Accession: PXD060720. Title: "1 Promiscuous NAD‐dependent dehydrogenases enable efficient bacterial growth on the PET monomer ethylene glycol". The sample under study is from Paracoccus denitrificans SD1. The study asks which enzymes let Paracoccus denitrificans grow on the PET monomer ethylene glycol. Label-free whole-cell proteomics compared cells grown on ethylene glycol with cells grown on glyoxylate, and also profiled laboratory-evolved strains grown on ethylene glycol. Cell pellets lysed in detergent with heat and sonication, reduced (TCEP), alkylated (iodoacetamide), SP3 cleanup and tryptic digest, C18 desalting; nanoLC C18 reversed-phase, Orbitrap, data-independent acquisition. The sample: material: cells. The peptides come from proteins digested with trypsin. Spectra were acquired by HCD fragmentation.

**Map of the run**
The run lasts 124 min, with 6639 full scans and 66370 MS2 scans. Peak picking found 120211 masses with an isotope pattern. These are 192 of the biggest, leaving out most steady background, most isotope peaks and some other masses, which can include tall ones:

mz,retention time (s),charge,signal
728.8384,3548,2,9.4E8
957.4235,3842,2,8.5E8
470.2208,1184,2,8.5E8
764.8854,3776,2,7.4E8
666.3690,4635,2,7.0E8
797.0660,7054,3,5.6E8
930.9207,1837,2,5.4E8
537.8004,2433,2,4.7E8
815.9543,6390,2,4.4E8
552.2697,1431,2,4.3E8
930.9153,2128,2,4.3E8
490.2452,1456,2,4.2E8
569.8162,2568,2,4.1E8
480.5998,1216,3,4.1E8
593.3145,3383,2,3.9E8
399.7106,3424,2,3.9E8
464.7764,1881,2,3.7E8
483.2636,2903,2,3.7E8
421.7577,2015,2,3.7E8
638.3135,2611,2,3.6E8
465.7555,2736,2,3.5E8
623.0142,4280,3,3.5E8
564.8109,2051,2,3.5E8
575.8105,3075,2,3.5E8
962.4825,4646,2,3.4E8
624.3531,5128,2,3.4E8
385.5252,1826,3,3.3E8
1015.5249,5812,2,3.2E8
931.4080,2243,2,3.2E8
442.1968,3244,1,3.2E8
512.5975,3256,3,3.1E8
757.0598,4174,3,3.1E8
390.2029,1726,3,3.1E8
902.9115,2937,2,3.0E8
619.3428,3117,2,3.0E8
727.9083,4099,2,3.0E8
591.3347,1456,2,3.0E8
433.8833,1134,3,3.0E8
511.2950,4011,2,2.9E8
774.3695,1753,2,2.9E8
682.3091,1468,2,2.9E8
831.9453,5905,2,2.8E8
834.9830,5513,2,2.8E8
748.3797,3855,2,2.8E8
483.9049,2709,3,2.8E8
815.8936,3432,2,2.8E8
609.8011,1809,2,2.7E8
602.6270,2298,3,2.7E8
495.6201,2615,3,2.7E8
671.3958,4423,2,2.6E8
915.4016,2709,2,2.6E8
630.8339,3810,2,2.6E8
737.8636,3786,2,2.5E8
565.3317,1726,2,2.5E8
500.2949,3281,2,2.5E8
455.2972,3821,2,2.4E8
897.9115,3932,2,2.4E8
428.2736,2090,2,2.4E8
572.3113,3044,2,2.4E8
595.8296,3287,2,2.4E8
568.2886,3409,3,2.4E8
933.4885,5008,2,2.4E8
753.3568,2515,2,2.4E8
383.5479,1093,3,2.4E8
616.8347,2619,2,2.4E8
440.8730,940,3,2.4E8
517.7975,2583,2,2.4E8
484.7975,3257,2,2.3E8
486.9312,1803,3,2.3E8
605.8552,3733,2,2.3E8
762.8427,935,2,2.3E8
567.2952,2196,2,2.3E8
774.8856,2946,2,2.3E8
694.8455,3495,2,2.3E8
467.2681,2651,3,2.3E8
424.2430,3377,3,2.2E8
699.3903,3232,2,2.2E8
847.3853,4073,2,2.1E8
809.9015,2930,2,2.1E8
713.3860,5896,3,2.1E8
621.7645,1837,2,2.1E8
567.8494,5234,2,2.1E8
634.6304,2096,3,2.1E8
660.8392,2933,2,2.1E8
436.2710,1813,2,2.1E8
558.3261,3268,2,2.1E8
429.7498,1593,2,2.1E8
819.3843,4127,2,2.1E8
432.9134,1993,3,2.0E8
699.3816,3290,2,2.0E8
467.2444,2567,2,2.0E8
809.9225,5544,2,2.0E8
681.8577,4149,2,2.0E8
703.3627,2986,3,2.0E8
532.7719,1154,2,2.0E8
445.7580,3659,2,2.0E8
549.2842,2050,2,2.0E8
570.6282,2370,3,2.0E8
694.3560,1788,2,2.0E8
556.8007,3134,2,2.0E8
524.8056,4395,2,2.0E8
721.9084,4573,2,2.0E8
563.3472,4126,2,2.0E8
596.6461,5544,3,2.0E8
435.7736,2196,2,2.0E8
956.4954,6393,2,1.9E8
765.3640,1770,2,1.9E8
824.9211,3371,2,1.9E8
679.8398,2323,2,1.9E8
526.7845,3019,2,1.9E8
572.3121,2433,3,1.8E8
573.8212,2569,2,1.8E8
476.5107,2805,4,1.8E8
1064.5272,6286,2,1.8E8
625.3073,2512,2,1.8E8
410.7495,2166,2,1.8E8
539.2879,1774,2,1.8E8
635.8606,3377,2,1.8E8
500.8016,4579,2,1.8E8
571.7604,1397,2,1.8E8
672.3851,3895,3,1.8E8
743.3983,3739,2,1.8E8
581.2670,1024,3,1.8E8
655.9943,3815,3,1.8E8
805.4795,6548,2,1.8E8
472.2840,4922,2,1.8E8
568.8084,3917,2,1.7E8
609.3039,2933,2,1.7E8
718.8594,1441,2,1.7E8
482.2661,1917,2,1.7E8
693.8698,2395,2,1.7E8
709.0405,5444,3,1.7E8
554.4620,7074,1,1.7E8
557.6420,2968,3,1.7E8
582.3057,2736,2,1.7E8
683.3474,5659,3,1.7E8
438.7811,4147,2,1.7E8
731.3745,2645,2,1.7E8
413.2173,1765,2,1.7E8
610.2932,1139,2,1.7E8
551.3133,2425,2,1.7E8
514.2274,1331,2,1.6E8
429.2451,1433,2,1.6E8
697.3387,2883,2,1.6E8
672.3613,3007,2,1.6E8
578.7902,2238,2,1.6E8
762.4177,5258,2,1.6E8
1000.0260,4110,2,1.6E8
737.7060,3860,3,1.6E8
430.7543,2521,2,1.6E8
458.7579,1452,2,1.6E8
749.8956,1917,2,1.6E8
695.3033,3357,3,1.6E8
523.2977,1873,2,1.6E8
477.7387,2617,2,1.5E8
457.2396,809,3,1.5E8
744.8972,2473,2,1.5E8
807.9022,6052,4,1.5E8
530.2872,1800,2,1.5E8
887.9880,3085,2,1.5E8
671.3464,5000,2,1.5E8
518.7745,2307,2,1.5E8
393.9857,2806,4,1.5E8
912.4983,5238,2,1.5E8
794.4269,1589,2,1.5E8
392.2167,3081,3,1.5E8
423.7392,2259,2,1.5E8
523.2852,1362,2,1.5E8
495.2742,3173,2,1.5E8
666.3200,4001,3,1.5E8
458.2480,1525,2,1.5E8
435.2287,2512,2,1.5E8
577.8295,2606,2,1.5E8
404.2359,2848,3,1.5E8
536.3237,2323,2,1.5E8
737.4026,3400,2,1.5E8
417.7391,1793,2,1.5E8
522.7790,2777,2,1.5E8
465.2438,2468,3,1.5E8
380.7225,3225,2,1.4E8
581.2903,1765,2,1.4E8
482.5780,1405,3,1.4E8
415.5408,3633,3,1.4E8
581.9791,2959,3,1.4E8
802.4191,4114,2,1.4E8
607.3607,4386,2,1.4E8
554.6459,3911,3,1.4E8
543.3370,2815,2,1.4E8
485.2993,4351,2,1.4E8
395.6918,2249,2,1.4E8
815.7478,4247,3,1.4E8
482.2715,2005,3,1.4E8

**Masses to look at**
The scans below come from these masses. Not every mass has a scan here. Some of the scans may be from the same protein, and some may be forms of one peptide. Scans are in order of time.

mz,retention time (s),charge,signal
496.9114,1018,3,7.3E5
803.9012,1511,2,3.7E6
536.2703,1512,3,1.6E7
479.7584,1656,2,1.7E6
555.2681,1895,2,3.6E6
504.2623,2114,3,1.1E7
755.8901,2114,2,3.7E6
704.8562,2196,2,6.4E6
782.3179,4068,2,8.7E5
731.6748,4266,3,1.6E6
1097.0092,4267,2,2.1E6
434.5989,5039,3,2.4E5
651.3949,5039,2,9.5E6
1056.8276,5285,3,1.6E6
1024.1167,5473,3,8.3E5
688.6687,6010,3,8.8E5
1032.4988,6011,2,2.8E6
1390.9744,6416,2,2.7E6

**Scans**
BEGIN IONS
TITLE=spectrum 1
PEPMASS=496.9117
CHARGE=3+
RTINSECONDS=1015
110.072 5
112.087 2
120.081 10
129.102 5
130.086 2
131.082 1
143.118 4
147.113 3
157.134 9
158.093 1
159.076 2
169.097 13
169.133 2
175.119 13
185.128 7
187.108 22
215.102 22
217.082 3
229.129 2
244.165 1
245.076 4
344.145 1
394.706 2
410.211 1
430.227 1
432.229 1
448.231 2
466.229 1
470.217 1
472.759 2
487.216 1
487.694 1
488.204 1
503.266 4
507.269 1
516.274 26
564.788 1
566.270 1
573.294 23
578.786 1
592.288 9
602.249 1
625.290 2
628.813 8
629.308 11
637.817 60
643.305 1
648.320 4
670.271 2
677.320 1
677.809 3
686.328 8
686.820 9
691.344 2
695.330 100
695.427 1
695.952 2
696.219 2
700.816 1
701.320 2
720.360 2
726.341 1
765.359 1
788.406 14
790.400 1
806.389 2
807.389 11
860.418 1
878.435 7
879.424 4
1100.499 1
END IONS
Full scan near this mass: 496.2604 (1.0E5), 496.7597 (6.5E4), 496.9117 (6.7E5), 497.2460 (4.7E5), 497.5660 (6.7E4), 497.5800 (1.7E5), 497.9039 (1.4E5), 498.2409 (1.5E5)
Proposed peptide: VDENSRPVGSCVAR 90%
Peak identities: 175.119 is y1, 448.231 is y4, 592.288 is y6, 788.406 is y8, 394.706 is y8 2+, 472.759 is y9 2+, 516.274 is y10 2+, 573.294 is y11 2+, 637.817 is y12 2+, 695.330 is y13 2+, 215.102 is b2, 344.145 is b3, 701.320 is b6, 158.093 is y1-NH3, 229.129 is y2-NH3, 507.269 is y10-H2O 2+, 628.813 is y12-H2O 2+, 629.308 is y12-NH3 2+, 686.328 is y13-H2O 2+, 686.820 is y13-NH3 2+, 879.424 is b8-H2O, 187.108 is a2, 217.082 is int. DE-CO, 245.076 is int. DE, 112.087 is R-NH3 immonium

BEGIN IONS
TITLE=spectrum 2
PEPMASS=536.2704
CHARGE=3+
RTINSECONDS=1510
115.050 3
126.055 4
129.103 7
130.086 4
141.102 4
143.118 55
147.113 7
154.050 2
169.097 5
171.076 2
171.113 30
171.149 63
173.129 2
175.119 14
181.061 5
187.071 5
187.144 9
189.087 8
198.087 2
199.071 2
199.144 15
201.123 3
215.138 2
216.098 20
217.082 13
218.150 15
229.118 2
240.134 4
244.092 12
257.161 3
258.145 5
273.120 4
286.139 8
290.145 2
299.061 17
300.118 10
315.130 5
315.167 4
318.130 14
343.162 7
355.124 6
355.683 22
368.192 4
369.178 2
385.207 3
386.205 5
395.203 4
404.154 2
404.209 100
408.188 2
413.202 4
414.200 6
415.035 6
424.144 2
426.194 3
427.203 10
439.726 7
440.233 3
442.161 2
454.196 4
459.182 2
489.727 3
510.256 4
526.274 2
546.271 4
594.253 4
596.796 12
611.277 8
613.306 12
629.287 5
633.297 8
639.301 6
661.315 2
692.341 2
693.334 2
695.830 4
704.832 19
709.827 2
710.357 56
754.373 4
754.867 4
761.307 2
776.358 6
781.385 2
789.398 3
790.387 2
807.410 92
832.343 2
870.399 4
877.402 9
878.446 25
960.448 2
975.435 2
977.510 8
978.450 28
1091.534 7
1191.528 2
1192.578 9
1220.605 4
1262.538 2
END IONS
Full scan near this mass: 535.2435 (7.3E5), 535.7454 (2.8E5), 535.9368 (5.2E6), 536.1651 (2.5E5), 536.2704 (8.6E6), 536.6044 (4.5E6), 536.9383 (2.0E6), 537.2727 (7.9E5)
Proposed peptide: VVSETITTHEYEAK 99%
Peak identities: 147.113 is y1, 218.150 is y2, 510.256 is y4, 639.301 is y5, 776.358 is y6, 877.402 is y7, 978.450 is y8, 489.727 is y8 2+, 1091.534 is y9, 546.271 is y9 2+, 1192.578 is y10, 596.796 is y10 2+, 661.315 is y11 2+, 704.832 is y12 2+, 754.373 is y13 2+, 199.144 is b2, 129.103 is y1-H2O, 130.086 is y1-NH3, 201.123 is y2-NH3, 960.448 is y8-H2O, 695.830 is y12-H2O 2+, 171.149 is a2, 300.118 is int. SET-H2O, 318.130 is int. SET
Probable co-eluting peptide: GLSQGGEVAPPSVHDR, charge 3, m/z 535.94; its peaks: 171.113 is b2, 175.119 is y1, 258.145 is b3, 290.145 is y2, 386.205 is b4, 427.203 is y3, 526.274 is y4, 613.306 is y5, 629.287 is b7, 710.357 is y6, 807.410 is y7, 878.446 is y8, 977.510 is y9, 1220.605 is y12

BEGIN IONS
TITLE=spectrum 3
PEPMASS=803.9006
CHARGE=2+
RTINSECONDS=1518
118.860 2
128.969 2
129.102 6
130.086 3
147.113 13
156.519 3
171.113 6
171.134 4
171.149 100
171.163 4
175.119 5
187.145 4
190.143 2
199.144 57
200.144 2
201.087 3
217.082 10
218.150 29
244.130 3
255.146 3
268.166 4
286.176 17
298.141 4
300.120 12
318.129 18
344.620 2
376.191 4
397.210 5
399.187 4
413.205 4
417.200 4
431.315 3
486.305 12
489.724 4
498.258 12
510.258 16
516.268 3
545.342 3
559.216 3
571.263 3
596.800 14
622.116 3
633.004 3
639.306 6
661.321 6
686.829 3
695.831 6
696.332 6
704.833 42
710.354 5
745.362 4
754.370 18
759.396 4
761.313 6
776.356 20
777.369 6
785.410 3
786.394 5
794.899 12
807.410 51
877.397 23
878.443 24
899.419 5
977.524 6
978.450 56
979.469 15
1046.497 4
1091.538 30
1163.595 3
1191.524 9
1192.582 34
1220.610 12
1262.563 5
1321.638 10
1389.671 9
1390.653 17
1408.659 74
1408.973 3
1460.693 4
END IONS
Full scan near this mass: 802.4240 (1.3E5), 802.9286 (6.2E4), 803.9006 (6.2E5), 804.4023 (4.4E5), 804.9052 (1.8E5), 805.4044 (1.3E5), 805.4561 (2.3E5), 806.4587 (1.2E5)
Same neutral mass as scan 2, at another charge and at about the same time. The peaks in common include scan 2's y8, y8 2+, y9, y10, y10 2+, y11 2+, y12 2+ and y13 2+.
Proposed peptide: VVSETITTHEYEAK 99%
Peak identities: 147.113 is y1, 218.150 is y2, 510.258 is y4, 639.306 is y5, 776.356 is y6, 877.397 is y7, 978.450 is y8, 489.724 is y8 2+, 1091.538 is y9, 1192.582 is y10, 596.800 is y10 2+, 1321.638 is y11, 661.321 is y11 2+, 1408.659 is y12, 704.833 is y12 2+, 754.370 is y13 2+, 199.144 is b2, 286.176 is b3, 516.268 is b5, 1389.671 is b12, 1460.693 is b13, 129.102 is y1-H2O, 130.086 is y1-NH3, 1390.653 is y12-H2O, 695.831 is y12-H2O 2+, 745.362 is y13-H2O 2+, 268.166 is b3-H2O, 397.210 is b4-H2O, 498.258 is b5-H2O, 171.149 is a2, 794.899 is precursor-H2O 2+, 201.087 is int. EA, 217.082 is int. SE, 300.120 is int. SET-H2O, 318.129 is int. SET, 417.200 is int. VSET, 559.216 is int. HEYE, 696.332 is y12-H2O 2+ 13C
Probable co-eluting peptide: GLSQGGEVAPPSVHDR, charge 2, m/z 803.40; its peaks: 171.113 is b2, 175.119 is y1, 710.354 is y6, 807.410 is y7, 878.443 is y8, 977.524 is y9, 1220.610 is y12

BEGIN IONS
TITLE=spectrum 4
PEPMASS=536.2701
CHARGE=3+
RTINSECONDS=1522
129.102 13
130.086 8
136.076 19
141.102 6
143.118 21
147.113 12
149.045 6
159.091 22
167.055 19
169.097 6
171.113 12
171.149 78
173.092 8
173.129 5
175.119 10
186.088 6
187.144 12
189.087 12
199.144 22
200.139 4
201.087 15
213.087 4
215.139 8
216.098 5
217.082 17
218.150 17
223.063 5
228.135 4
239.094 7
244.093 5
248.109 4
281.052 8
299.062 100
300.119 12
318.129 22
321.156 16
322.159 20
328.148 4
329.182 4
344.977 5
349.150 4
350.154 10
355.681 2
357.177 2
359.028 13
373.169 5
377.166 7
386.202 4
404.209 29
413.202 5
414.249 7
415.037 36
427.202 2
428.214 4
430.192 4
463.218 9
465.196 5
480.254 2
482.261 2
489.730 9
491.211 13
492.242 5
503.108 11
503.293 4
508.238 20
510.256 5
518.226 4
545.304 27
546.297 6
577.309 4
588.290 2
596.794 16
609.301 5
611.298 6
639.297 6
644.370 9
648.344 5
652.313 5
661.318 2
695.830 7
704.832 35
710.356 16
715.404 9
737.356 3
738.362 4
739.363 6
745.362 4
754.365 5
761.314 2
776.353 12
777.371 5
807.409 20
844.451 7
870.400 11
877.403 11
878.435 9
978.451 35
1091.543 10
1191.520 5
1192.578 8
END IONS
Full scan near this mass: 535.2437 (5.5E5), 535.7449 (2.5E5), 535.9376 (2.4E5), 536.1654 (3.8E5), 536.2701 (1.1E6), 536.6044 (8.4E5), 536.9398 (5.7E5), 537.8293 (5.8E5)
Same precursor as scan 2 and at about the same time. Shared peaks include scan 2's y8, y8 2+, y9, y10, y10 2+, y11 2+, y12 2+ and y13 2+.
Proposed peptide: VVSETITTHEYEAK 99%
Peak identities: 147.113 is y1, 218.150 is y2, 510.256 is y4, 639.297 is y5, 776.353 is y6, 877.403 is y7, 978.451 is y8, 489.730 is y8 2+, 1091.543 is y9, 1192.578 is y10, 596.794 is y10 2+, 661.318 is y11 2+, 704.832 is y12 2+, 754.365 is y13 2+, 199.144 is b2, 129.102 is y1-H2O, 130.086 is y1-NH3, 200.139 is y2-H2O, 329.182 is y3-H2O, 492.242 is y4-H2O, 588.290 is y10-NH3 2+, 652.313 is y11-H2O 2+, 695.830 is y12-H2O 2+, 745.362 is y13-H2O 2+, 171.149 is a2, 300.119 is int. SET-H2O, 318.129 is int. SET, 136.076 is Y immonium

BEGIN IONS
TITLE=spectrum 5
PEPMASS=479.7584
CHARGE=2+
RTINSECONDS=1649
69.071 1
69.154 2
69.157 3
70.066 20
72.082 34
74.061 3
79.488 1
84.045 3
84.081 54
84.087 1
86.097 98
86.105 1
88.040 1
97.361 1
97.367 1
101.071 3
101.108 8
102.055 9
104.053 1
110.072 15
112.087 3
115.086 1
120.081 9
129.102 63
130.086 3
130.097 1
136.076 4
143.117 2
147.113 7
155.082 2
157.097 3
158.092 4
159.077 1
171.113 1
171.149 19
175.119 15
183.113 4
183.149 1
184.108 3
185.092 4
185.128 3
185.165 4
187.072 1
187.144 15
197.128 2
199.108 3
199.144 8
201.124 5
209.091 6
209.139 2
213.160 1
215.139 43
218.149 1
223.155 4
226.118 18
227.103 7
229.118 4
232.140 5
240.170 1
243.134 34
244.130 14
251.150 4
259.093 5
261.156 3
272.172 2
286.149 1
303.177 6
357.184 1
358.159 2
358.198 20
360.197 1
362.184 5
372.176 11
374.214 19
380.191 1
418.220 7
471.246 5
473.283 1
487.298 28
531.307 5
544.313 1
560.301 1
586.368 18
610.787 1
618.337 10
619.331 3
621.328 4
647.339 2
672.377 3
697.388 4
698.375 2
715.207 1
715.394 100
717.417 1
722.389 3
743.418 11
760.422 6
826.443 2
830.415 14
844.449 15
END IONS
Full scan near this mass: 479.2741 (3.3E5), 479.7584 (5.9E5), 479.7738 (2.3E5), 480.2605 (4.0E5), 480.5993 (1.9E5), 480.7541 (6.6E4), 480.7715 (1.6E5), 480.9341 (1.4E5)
Proposed peptide: KDPSLGWR 99%
Peak identities: 175.119 is y1, 418.220 is y3, 531.307 is y4, 618.337 is y5, 715.394 is y6, 358.198 is y6 2+, 830.415 is y7, 244.130 is b2, 158.092 is y1-NH3, 226.118 is b2-H2O, 227.103 is b2-NH3, 101.108 is a1, 471.246 is precursor-NH3 2+, 70.066 is P immonium, 84.081 is K-NH3 immonium, 86.097 is L/I immonium, 88.040 is D immonium, 112.087 is R-NH3 immonium

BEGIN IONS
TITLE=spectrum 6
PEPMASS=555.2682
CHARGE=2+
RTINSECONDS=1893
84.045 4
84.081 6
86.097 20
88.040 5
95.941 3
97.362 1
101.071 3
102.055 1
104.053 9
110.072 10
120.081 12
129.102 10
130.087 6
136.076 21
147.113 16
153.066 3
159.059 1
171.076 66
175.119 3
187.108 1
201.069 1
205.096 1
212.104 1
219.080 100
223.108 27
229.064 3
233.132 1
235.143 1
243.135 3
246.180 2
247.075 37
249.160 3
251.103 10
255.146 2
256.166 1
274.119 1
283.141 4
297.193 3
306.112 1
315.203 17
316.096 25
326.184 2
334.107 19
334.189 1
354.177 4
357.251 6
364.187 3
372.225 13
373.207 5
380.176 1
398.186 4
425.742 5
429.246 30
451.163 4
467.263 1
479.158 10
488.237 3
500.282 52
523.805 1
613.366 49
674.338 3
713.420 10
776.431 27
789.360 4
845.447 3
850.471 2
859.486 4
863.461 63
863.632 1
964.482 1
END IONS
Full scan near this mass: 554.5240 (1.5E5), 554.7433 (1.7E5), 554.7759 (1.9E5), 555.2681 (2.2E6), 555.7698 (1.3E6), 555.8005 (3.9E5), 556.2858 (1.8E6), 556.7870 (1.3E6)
Proposed peptide: DMSYIAGGPAK 99%
Peak identities: 147.113 is y1, 315.203 is y3, 372.225 is y4, 429.246 is y5, 500.282 is y6, 613.366 is y7, 776.431 is y8, 863.461 is y9, 247.075 is b2, 334.107 is b3, 129.102 is y1-H2O, 130.087 is y1-NH3, 297.193 is y3-H2O, 845.447 is y9-H2O, 229.064 is b2-H2O, 316.096 is b3-H2O, 479.158 is b4-H2O, 88.040 is a1, 219.080 is a2, 306.112 is a3, 212.104 is int. GGP, 223.108 is int. SY-CO, 251.103 is int. SY, 283.141 is int. AGGP, 364.187 is int. SYI, 84.081 is K-NH3 immonium, 86.097 is L/I immonium, 104.053 is M immonium, 136.076 is Y immonium

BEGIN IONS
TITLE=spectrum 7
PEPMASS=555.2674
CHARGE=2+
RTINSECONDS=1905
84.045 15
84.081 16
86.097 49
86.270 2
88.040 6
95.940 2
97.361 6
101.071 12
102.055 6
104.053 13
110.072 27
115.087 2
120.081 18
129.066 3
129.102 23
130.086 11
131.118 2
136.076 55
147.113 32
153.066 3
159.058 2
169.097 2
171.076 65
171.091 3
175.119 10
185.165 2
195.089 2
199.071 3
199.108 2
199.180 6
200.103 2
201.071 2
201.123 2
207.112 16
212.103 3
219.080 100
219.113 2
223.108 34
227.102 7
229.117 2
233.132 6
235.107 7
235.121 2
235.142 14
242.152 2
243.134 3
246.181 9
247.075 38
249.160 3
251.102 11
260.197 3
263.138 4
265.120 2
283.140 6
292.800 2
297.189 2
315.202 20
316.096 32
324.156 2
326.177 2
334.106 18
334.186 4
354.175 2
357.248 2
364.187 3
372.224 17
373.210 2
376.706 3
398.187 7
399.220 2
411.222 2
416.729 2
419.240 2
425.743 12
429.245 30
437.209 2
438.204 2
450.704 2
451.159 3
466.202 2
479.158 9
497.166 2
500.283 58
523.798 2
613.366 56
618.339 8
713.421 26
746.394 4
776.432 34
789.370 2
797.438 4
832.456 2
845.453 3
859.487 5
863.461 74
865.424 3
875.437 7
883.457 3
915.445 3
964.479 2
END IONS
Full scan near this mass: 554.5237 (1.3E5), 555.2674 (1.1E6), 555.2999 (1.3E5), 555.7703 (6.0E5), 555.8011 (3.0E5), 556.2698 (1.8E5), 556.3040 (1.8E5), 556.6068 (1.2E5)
Same precursor as scan 6 and at about the same time. Recurring here: scan 6's y1, y3, y4, y5, y6, y7, y8 and y9.
Proposed peptide: DMSYIAGGPAK 99%
Peak identities: 147.113 is y1, 315.202 is y3, 372.224 is y4, 429.245 is y5, 500.283 is y6, 613.366 is y7, 776.432 is y8, 863.461 is y9, 247.075 is b2, 334.106 is b3, 497.166 is b4, 129.102 is y1-H2O, 130.086 is y1-NH3, 201.123 is y2-NH3, 845.453 is y9-H2O, 316.096 is b3-H2O, 479.158 is b4-H2O, 88.040 is a1, 219.080 is a2, 101.071 is int. AG-CO, 129.066 is int. AG, 169.097 is int. PA, 212.103 is int. GGP, 223.108 is int. SY-CO, 242.152 is int. IAG, 251.102 is int. SY, 283.140 is int. AGGP, 364.187 is int. SYI, 84.081 is K-NH3 immonium, 86.097 is L/I immonium, 104.053 is M immonium, 136.076 is Y immonium

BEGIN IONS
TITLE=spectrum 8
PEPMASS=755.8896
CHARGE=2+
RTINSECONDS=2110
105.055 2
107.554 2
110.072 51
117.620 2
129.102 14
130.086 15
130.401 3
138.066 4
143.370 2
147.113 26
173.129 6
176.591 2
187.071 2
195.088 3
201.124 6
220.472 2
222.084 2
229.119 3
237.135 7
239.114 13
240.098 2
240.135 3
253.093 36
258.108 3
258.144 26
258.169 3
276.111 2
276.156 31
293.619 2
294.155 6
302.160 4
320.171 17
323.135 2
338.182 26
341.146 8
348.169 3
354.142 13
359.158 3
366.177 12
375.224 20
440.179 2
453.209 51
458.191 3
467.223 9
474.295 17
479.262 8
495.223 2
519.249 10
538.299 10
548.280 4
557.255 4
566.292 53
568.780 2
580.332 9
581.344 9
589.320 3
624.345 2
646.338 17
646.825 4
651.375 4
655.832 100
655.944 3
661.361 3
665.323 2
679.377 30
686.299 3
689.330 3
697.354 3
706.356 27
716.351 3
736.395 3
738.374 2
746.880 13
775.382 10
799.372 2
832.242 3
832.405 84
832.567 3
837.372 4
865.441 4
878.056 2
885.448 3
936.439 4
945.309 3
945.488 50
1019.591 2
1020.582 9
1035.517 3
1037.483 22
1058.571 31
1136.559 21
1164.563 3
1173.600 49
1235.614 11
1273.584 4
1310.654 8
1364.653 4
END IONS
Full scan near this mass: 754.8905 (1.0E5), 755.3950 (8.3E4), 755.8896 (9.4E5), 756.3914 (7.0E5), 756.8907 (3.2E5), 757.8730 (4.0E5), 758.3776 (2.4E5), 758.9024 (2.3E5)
Proposed peptide: VTHDLIGEGDVVEK 99%
Peak identities: 147.113 is y1, 276.156 is y2, 375.224 is y3, 474.295 is y4, 589.320 is y5, 646.338 is y6, 775.382 is y7, 832.405 is y8, 945.488 is y9, 1058.571 is y10, 1173.600 is y11, 1310.654 is y12, 655.832 is y12 2+, 706.356 is y13 2+, 201.124 is b2, 338.182 is b3, 453.209 is b4, 566.292 is b5, 679.377 is b6, 736.395 is b7, 865.441 is b8, 1037.483 is b10, 519.249 is b10 2+, 1136.559 is b11, 568.780 is b11 2+, 1235.614 is b12, 129.102 is y1-H2O, 130.086 is y1-NH3, 258.144 is y2-H2O, 646.825 is y12-H2O 2+, 697.354 is y13-H2O 2+, 320.171 is b3-H2O, 548.280 is b5-H2O, 661.361 is b6-H2O, 173.129 is a2, 538.299 is a5, 746.880 is precursor-H2O 2+, 187.071 is int. GE, 229.119 is int. DL, 239.114 is int. TH, 253.093 is int. HD, 354.142 is int. THD, 366.177 is int. HDL, 467.223 is int. THDL, 479.262 is int. HDLI, 110.072 is H immonium

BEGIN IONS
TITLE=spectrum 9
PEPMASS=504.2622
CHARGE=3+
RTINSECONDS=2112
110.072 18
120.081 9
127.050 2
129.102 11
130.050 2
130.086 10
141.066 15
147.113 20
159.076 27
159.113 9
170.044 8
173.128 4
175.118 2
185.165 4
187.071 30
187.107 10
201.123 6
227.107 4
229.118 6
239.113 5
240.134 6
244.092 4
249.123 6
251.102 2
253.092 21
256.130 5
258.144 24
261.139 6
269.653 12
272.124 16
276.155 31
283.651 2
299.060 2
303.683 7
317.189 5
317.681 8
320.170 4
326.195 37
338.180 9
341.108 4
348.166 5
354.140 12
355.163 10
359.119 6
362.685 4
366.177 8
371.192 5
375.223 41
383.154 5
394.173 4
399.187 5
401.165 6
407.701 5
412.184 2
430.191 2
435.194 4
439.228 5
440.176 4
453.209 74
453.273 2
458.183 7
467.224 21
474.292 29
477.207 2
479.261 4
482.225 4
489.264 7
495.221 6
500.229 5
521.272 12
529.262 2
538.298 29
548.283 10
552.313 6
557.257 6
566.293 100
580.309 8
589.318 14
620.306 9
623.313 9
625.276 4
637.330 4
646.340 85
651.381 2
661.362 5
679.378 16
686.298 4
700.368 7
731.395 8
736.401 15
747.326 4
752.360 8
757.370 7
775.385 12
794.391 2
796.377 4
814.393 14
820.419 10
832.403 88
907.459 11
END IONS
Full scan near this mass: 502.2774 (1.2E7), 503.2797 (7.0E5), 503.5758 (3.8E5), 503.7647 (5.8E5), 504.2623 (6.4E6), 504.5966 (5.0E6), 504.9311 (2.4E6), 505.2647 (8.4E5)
The same neutral mass as scan 8, at another charge and at about the same time. Recurring here: that scan's y1, y2, y3, y4, y5, y6, y7 and y8.
Proposed peptide: VTHDLIGEGDVVEK 99%
Peak identities: 147.113 is y1, 276.155 is y2, 375.223 is y3, 474.292 is y4, 589.318 is y5, 646.340 is y6, 775.385 is y7, 832.403 is y8, 201.123 is b2, 338.180 is b3, 453.209 is b4, 227.107 is b4 2+, 566.293 is b5, 283.651 is b5 2+, 679.378 is b6, 736.401 is b7, 129.102 is y1-H2O, 130.086 is y1-NH3, 258.144 is y2-H2O, 757.370 is y7-H2O, 814.393 is y8-H2O, 407.701 is y8-H2O 2+, 521.272 is y10-NH3 2+, 320.170 is b3-H2O, 435.194 is b4-H2O, 548.283 is b5-H2O, 661.362 is b6-H2O, 173.128 is a2, 538.298 is a5, 651.381 is a6, 159.076 is int. GE-CO, 187.071 is int. GE, 229.118 is int. DL, 239.113 is int. TH, 244.092 is int. GEG, 253.092 is int. HD, 272.124 is int. GDV, 354.140 is int. THD, 359.119 is int. GEGD, 366.177 is int. HDL, 371.192 is int. GDVV, 401.165 is int. EGDV, 467.224 is int. THDL, 479.261 is int. HDLI, 110.072 is H immonium
Probable co-eluting peptide: VSSLMGEVGK, charge 2, m/z 503.77; its peaks: 187.107 is b2, 489.264 is y5, 620.306 is y6, 820.419 is y8, 907.459 is y9

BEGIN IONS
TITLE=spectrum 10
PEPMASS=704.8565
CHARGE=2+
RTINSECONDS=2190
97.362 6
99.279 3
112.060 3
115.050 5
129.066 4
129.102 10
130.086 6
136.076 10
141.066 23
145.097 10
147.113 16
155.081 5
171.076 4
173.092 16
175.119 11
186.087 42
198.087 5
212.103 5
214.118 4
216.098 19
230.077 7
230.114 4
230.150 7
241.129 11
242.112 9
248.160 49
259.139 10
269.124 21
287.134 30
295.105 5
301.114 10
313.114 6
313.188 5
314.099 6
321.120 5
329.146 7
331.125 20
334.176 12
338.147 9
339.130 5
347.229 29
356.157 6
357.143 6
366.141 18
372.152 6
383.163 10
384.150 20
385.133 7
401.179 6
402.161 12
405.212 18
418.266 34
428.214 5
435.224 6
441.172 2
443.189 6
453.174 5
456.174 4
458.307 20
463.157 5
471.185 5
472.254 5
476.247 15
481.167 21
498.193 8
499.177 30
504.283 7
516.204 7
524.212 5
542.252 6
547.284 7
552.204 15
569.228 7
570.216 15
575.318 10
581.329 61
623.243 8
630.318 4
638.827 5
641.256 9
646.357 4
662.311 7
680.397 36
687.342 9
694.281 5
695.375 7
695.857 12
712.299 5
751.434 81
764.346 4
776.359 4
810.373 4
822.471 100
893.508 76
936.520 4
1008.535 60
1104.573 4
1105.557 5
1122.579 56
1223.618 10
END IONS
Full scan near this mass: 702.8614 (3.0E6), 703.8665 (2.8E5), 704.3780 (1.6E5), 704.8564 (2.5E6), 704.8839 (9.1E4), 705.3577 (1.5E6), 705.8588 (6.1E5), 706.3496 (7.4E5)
Proposed peptide: GGATNDAAAVYAVTK 99%
Peak identities: 147.113 is y1, 248.160 is y2, 347.229 is y3, 418.266 is y4, 581.329 is y5, 680.397 is y6, 751.434 is y7, 822.471 is y8, 893.508 is y9, 1008.535 is y10, 1122.579 is y11, 1223.618 is y12, 115.050 is b2, 186.087 is b3, 287.134 is b4, 401.179 is b5, 516.204 is b6, 129.102 is y1-H2O, 130.086 is y1-NH3, 230.150 is y2-H2O, 1104.573 is y11-H2O, 1105.557 is y11-NH3, 638.827 is y13-H2O 2+, 269.124 is b4-H2O, 383.163 is b5-H2O, 384.150 is b5-NH3, 498.193 is b6-H2O, 499.177 is b6-NH3, 569.228 is b7-H2O, 570.216 is b7-NH3, 641.256 is b8-NH3, 810.373 is b10-H2O, 259.139 is a4, 695.857 is precursor-H2O 2+, 129.066 is int. GA, 145.097 is int. AT-CO, 155.081 is int. AT-H2O, 173.092 is int. AT, 198.087 is int. TN-H2O, 212.103 is int. GAT-H2O, 214.118 is int. AAA, 216.098 is int. TN, 230.077 is int. ND, 230.114 is int. GAT, 301.114 is int. NDA, 313.114 is int. TND-H2O, 313.188 is int. AAAV, 329.146 is int. DAAA, 331.125 is int. TND, 334.176 is int. AVY, 372.152 is int. NDAA, 402.161 is int. ATND, 405.212 is int. AAVY, 435.224 is int. YAVT, 136.076 is Y immonium

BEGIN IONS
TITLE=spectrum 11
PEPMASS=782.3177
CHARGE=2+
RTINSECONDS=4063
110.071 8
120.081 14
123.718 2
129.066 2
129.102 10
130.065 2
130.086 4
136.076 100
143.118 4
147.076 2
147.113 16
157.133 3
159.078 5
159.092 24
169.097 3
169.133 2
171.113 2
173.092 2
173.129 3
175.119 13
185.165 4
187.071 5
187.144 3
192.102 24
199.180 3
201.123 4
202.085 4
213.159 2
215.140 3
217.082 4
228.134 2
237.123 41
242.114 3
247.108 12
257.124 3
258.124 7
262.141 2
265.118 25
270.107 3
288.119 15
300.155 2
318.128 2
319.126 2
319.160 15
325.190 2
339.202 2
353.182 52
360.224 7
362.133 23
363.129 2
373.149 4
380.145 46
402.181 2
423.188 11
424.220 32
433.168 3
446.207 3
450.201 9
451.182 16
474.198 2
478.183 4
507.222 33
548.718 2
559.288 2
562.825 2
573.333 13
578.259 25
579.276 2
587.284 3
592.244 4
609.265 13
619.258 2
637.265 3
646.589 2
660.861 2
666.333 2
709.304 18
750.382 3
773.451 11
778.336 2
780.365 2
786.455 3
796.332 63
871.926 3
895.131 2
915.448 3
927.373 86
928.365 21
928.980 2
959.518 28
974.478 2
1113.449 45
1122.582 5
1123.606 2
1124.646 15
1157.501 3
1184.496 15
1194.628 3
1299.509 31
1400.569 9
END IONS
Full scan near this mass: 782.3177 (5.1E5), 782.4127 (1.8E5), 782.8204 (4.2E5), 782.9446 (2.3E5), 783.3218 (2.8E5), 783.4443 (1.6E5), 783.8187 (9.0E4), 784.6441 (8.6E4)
Proposed peptide: YTDAWMSMAGMGDK 99%
Peak identities: 147.113 is y1, 262.141 is y2, 319.160 is y3, 450.201 is y4, 507.222 is y5, 578.259 is y6, 709.304 is y7, 796.332 is y8, 927.373 is y9, 1113.449 is y10, 1184.496 is y11, 1299.509 is y12, 1400.569 is y13, 265.118 is b2, 380.145 is b3, 451.182 is b4, 637.265 is b5, 129.102 is y1-H2O, 130.086 is y1-NH3, 548.718 is y10-NH3 2+, 247.108 is b2-H2O, 362.133 is b3-H2O, 433.168 is b4-H2O, 619.258 is b5-H2O, 237.123 is a2, 423.188 is a4, 609.265 is a5, 129.066 is int. AG, 187.071 is int. DA, 217.082 is int. TD, 258.124 is int. AW, 270.107 is int. TDA-H2O, 288.119 is int. TDA, 318.128 is int. WM, 373.149 is int. DAW, 474.198 is int. TDAW, 136.076 is Y immonium, 159.092 is W immonium

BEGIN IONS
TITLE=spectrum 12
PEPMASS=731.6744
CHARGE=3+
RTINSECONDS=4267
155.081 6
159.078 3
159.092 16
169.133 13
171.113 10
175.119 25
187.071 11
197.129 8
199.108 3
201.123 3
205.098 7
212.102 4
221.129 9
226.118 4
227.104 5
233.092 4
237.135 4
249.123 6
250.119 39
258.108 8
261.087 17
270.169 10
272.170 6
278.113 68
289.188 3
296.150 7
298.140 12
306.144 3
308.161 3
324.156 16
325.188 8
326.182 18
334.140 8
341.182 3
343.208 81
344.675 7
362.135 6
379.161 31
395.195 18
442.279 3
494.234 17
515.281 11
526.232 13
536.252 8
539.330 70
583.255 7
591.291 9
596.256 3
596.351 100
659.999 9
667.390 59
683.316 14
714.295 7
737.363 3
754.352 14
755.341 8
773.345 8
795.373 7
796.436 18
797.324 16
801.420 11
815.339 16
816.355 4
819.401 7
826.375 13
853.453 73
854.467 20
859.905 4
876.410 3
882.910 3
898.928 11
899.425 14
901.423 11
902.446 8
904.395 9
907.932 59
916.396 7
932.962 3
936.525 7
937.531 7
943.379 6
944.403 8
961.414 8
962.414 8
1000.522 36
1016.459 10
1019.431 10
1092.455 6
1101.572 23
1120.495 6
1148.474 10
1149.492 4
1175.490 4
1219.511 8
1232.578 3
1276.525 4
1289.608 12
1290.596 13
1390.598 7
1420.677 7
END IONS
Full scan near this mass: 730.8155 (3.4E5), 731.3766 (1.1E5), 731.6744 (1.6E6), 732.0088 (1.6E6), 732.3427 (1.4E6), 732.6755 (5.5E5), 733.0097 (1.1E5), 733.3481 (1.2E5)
Proposed peptide: NYTPPEAMGMTFGEAGPVPAR 99%
Peak identities: 175.119 is y1, 343.208 is y3, 442.279 is y4, 539.330 is y5, 270.169 is y5 2+, 596.351 is y6, 667.390 is y7, 796.436 is y8, 853.453 is y9, 1000.522 is y10, 1101.572 is y11, 1420.677 is y14, 907.932 is y18 2+, 278.113 is b2, 379.161 is b3, 773.345 is b7, 904.395 is b8, 961.414 is b9, 1092.455 is b10, 326.182 is y3-NH3, 737.363 is y15-H2O 2+, 898.928 is y18-H2O 2+, 899.425 is y18-NH3 2+, 261.087 is b2-NH3, 362.135 is b3-NH3, 755.341 is b7-H2O, 1175.490 is b11-H2O, 250.119 is a2, 155.081 is int. GP, 159.078 is int. GE-CO, 169.133 is int. PV-CO, 171.113 is int. TP-CO, 187.071 is int. GE, 197.129 is int. PV, 199.108 is int. TP, 205.098 is int. FG, 221.129 is int. TF-CO, 226.118 is int. AGP, 227.104 is int. PE, 249.123 is int. TF, 258.108 is int. GEA, 298.140 is int. PEA, 306.144 is int. TFG, 324.156 is int. PPE, 325.188 is int. AGPV, 334.140 is int. FGE, 395.195 is int. PPEA, 526.232 is int. PPEAM, 583.255 is int. PPEAMG, 962.414 is b9 13C

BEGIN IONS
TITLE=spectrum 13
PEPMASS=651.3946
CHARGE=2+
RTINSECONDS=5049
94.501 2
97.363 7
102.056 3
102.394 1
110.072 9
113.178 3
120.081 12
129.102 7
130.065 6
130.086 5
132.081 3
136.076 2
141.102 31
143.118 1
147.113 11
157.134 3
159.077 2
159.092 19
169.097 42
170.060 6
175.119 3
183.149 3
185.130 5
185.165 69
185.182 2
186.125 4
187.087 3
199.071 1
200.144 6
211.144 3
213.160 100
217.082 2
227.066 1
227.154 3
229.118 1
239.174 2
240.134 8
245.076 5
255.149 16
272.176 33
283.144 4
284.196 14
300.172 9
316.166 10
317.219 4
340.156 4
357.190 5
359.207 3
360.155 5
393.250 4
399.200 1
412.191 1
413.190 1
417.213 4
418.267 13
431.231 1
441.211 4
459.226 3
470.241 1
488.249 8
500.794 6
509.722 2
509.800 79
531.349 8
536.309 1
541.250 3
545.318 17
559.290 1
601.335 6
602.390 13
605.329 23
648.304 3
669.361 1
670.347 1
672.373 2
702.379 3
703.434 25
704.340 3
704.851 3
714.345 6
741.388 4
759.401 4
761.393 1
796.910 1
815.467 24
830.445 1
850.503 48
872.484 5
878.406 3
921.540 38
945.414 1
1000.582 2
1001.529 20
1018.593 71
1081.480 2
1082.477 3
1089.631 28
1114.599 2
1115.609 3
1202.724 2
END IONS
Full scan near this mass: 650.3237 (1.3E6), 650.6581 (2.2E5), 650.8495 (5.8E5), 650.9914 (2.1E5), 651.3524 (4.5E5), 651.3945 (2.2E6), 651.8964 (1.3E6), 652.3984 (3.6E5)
Proposed peptide: VLAPAFTAITGIK 99%
Peak identities: 147.113 is y1, 317.219 is y3, 418.267 is y4, 531.349 is y5, 602.390 is y6, 703.434 is y7, 850.503 is y8, 921.540 is y9, 1018.593 is y10, 509.800 is y10 2+, 1089.631 is y11, 545.318 is y11 2+, 1202.724 is y12, 213.160 is b2, 284.196 is b3, 129.102 is y1-H2O, 130.086 is y1-NH3, 1000.582 is y10-H2O, 500.794 is y10-H2O 2+, 536.309 is y11-H2O 2+, 185.165 is a2, 141.102 is int. AP-CO, 157.134 is int. LA-CO, 159.077 is int. TG, 169.097 is int. AP, 185.130 is int. LA, 240.134 is int. APA, 316.166 is int. PAF, 417.213 is int. PAFT, 488.249 is int. PAFTA, 601.335 is int. PAFTAI, 120.081 is F immonium

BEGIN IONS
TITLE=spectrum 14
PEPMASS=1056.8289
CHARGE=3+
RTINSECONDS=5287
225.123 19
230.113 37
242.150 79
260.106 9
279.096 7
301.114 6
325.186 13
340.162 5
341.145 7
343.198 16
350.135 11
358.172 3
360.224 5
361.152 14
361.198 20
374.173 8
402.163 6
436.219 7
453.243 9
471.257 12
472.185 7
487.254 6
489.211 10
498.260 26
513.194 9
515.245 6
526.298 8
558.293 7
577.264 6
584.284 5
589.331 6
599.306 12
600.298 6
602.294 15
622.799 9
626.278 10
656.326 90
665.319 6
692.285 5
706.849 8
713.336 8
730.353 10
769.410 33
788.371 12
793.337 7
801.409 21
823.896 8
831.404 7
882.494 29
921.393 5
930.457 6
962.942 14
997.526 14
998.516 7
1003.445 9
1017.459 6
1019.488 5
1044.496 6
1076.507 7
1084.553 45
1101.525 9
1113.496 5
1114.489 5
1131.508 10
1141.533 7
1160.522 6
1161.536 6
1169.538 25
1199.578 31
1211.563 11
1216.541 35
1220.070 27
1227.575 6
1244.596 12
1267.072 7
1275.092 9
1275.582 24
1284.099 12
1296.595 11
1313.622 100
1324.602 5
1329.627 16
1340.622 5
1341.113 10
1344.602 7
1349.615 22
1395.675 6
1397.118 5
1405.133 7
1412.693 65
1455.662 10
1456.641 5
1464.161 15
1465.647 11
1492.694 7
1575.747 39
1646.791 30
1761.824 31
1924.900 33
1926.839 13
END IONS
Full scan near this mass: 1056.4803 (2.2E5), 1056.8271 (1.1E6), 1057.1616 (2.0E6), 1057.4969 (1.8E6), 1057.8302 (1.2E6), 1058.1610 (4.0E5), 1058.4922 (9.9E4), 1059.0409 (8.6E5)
Proposed peptide: LQTQMQTGENIYDAYVNDSDLIGTHWR 99%
Peak identities: 361.198 is y2, 498.260 is y3, 599.306 is y4, 656.326 is y5, 769.410 is y6, 882.494 is y7, 997.526 is y8, 1084.553 is y9, 1199.578 is y10, 600.298 is y10 2+, 1313.622 is y11, 1412.693 is y12, 706.849 is y12 2+, 1575.747 is y13, 788.371 is y13 2+, 1646.791 is y14, 823.896 is y14 2+, 1761.824 is y15, 1924.900 is y16, 962.942 is y16 2+, 1019.488 is y17 2+, 1076.507 is y18 2+, 1169.538 is y20 2+, 1220.070 is y21 2+, 1284.099 is y22 2+, 1349.615 is y23 2+, 1464.161 is y25 2+, 242.150 is b2, 343.198 is b3, 471.257 is b4, 602.294 is b5, 730.353 is b6, 831.404 is b7, 1017.459 is b9, 1131.508 is b10, 1244.596 is b11, 1296.595 is y11-NH3, 1395.675 is y12-NH3, 1160.522 is y20-H2O 2+, 1211.563 is y21-NH3 2+, 1275.092 is y22-H2O 2+, 1275.582 is y22-NH3 2+, 1340.622 is y23-H2O 2+, 1341.113 is y23-NH3 2+, 1405.133 is y24-NH3 2+, 1455.662 is y25-NH3 2+, 225.123 is b2-NH3, 325.186 is b3-H2O, 453.243 is b4-H2O, 584.284 is b5-H2O, 713.336 is b6-NH3, 1113.496 is b10-H2O, 1114.489 is b10-NH3, 1227.575 is b11-NH3, 230.113 is int. QT, 260.106 is int. QM, 279.096 is int. YD, 301.114 is int. GEN, 340.162 is int. QTQ-H2O, 350.135 is int. YDA, 358.172 is int. QTQ, 361.152 is int. TQM, 402.163 is int. TGEN, 489.211 is int. QTQM, 513.194 is int. YDAY

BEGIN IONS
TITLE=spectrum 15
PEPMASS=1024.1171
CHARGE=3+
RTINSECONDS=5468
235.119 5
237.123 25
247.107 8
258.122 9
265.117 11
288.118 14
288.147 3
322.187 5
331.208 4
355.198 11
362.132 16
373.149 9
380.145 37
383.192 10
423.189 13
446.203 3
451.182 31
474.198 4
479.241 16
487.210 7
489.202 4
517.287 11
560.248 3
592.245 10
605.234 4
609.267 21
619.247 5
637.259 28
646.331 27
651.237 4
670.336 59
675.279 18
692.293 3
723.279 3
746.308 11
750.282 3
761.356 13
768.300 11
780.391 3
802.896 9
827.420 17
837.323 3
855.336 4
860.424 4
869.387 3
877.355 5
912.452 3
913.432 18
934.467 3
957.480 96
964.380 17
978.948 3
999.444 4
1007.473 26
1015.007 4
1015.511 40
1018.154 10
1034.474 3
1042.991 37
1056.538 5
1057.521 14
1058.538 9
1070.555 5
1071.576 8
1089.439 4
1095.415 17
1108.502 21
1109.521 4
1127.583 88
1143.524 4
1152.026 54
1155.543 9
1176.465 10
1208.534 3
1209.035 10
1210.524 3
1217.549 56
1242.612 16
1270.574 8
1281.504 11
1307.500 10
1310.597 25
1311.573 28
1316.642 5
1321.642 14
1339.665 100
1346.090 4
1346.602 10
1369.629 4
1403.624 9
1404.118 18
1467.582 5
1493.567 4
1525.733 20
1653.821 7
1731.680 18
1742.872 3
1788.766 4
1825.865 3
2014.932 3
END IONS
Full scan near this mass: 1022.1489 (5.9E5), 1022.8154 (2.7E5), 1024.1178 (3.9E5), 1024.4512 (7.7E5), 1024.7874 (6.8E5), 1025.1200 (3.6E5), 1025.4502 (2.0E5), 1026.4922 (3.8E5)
Relative to scan 11, this peptide measures about 1506.71 Da heavier. Shared peaks include that scan's b2, b3, b4 and b5. Moved by the same mass: scan 11's y1 to 1653.821 (y15 here), y3 to 1825.865 (y17 here).
Proposed peptide: YTDAWMSMAGMGDKGEPN[Deamidated]GLPVDEWGVR 99%
Peak identities: 331.208 is y3, 517.287 is y4, 646.331 is y5, 761.356 is y6, 860.424 is y7, 957.480 is y8, 479.241 is y8 2+, 1070.555 is y9, 1127.583 is y10, 1242.612 is y11, 1339.665 is y12, 670.336 is y12 2+, 1525.733 is y14, 1653.821 is y15, 827.420 is y15 2+, 1825.865 is y17, 913.432 is y17 2+, 978.948 is y18 2+, 1007.473 is y19 2+, 1042.991 is y20 2+, 1108.502 is y21 2+, 1152.026 is y22 2+, 1217.549 is y23 2+, 1310.597 is y24 2+, 1346.090 is y25 2+, 1403.624 is y26 2+, 265.117 is b2, 380.145 is b3, 451.182 is b4, 637.259 is b5, 768.300 is b6, 855.336 is b7, 1731.680 is b16, 1321.642 is y12-H2O, 1034.474 is y20-NH3 2+, 1143.524 is y22-NH3 2+, 1208.534 is y23-H2O 2+, 1209.035 is y23-NH3 2+, 247.107 is b2-H2O, 362.132 is b3-H2O, 619.247 is b5-H2O, 750.282 is b6-H2O, 837.323 is b7-H2O, 237.123 is a2, 423.189 is a4, 609.267 is a5, 258.122 is int. AW, 288.118 is int. TDA, 373.149 is int. DAW, 383.192 is int. PN[Deamidated]GL, 474.198 is int. TDAW, 1346.602 is y25 2+ 13C, 1404.118 is y26 2+ 13C

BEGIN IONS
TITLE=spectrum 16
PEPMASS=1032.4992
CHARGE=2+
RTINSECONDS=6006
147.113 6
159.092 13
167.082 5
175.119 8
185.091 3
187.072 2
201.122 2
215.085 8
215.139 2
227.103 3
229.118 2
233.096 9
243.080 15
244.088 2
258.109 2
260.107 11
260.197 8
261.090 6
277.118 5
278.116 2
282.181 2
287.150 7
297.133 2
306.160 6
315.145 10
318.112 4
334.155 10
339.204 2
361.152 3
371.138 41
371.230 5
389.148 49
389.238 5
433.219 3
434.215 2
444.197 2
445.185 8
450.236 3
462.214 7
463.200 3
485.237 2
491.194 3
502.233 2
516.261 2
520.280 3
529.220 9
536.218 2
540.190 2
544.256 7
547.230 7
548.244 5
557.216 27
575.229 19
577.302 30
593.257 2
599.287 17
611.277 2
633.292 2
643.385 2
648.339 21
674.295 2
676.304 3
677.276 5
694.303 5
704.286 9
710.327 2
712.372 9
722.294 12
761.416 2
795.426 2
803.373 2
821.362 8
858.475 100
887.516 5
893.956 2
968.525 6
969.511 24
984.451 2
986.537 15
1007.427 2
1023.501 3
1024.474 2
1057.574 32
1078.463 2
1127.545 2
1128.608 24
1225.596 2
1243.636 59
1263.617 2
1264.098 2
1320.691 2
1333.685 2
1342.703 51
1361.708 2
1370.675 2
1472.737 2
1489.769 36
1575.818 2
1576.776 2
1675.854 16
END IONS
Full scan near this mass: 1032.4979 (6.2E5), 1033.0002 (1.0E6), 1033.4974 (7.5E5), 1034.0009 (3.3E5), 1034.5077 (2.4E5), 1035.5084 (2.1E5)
Proposed peptide: EMQWFVDAAQPLAGMEIK 99%
Peak identities: 147.113 is y1, 260.197 is y2, 389.238 is y3, 520.280 is y4, 577.302 is y5, 648.339 is y6, 761.416 is y7, 858.475 is y8, 986.537 is y9, 1057.574 is y10, 1128.608 is y11, 1243.636 is y12, 1342.703 is y13, 1489.769 is y14, 1675.854 is y15, 261.090 is b2, 389.148 is b3, 575.229 is b4, 722.294 is b5, 821.362 is b6, 1007.427 is b8, 1078.463 is b9, 371.230 is y3-H2O, 968.525 is y9-H2O, 969.511 is y9-NH3, 1472.737 is y14-NH3, 243.080 is b2-H2O, 371.138 is b3-H2O, 557.216 is b4-H2O, 704.286 is b5-H2O, 233.096 is a2, 361.152 is a3, 547.230 is a4, 694.303 is a5, 1023.501 is precursor-H2O 2+, 187.072 is int. DA, 258.109 is int. DAA, 260.107 is int. MQ, 282.181 is int. PLA, 287.150 is int. QW-CO, 306.160 is int. WF-CO, 315.145 is int. QW, 318.112 is int. GME, 334.155 is int. WF, 339.204 is int. QPL, 462.214 is int. QWF, 593.257 is int. MQWF, 599.287 is int. PLAGME, 159.092 is W immonium

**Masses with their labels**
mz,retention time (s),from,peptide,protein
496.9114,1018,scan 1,VDENSRPVGSCVAR,"Carbohydrate ABC transporter substrate-binding protein, CUT1 family (A1BAA7)"
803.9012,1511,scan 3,VVSETITTHEYEAK,"Carbohydrate ABC transporter substrate-binding protein, CUT1 family (A1BAA7)"
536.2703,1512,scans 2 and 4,VVSETITTHEYEAK,"Carbohydrate ABC transporter substrate-binding protein, CUT1 family (A1BAA7)"
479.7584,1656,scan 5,KDPSLGWR,"Carbohydrate ABC transporter substrate-binding protein, CUT1 family (A1BAA7)"
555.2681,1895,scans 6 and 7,DMSYIAGGPAK,"Carbohydrate ABC transporter substrate-binding protein, CUT1 family (A1BAA7)"
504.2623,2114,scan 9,VTHDLIGEGDVVEK,"Carbohydrate ABC transporter substrate-binding protein, CUT1 family (A1BAA7)"
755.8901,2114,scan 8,VTHDLIGEGDVVEK,"Carbohydrate ABC transporter substrate-binding protein, CUT1 family (A1BAA7)"
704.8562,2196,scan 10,GGATNDAAAVYAVTK,"Carbohydrate ABC transporter substrate-binding protein, CUT1 family (A1BAA7)"
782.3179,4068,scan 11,YTDAWMSMAGMGDK,"Carbohydrate ABC transporter substrate-binding protein, CUT1 family (A1BAA7)"
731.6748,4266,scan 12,NYTPPEAMGMTFGEAGPVPAR,"Carbohydrate ABC transporter substrate-binding protein, CUT1 family (A1BAA7)"
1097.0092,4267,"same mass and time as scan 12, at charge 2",NYTPPEAMGMTFGEAGPVPAR,"Carbohydrate ABC transporter substrate-binding protein, CUT1 family (A1BAA7)"
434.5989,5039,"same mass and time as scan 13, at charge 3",VLAPAFTAITGIK,"Carbohydrate ABC transporter substrate-binding protein, CUT1 family (A1BAA7)"
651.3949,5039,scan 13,VLAPAFTAITGIK,"Carbohydrate ABC transporter substrate-binding protein, CUT1 family (A1BAA7)"
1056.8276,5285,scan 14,LQTQMQTGENIYDAYVNDSDLIGTHWR,"Carbohydrate ABC transporter substrate-binding protein, CUT1 family (A1BAA7)"
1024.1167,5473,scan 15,YTDAWMSMAGMGDKGEPN[Deamidated]GLPVDEWGVR,"Carbohydrate ABC transporter substrate-binding protein, CUT1 family (A1BAA7)"
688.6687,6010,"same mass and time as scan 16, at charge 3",EMQWFVDAAQPLAGMEIK,"Carbohydrate ABC transporter substrate-binding protein, CUT1 family (A1BAA7)"
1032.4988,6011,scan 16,EMQWFVDAAQPLAGMEIK,"Carbohydrate ABC transporter substrate-binding protein, CUT1 family (A1BAA7)"
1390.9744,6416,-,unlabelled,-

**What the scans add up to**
- Scans 1, 2, 3, 4, 5, 6, 7, 8, 9, 10, 11, 12, 13, 14, 15 and 16: 12 peptides of Carbohydrate ABC transporter substrate-binding protein, CUT1 family (Pden_4387, A1BAA7). These scans cover residues 50-135, 232-242, 252-316 and 323-343 of its 573 residues.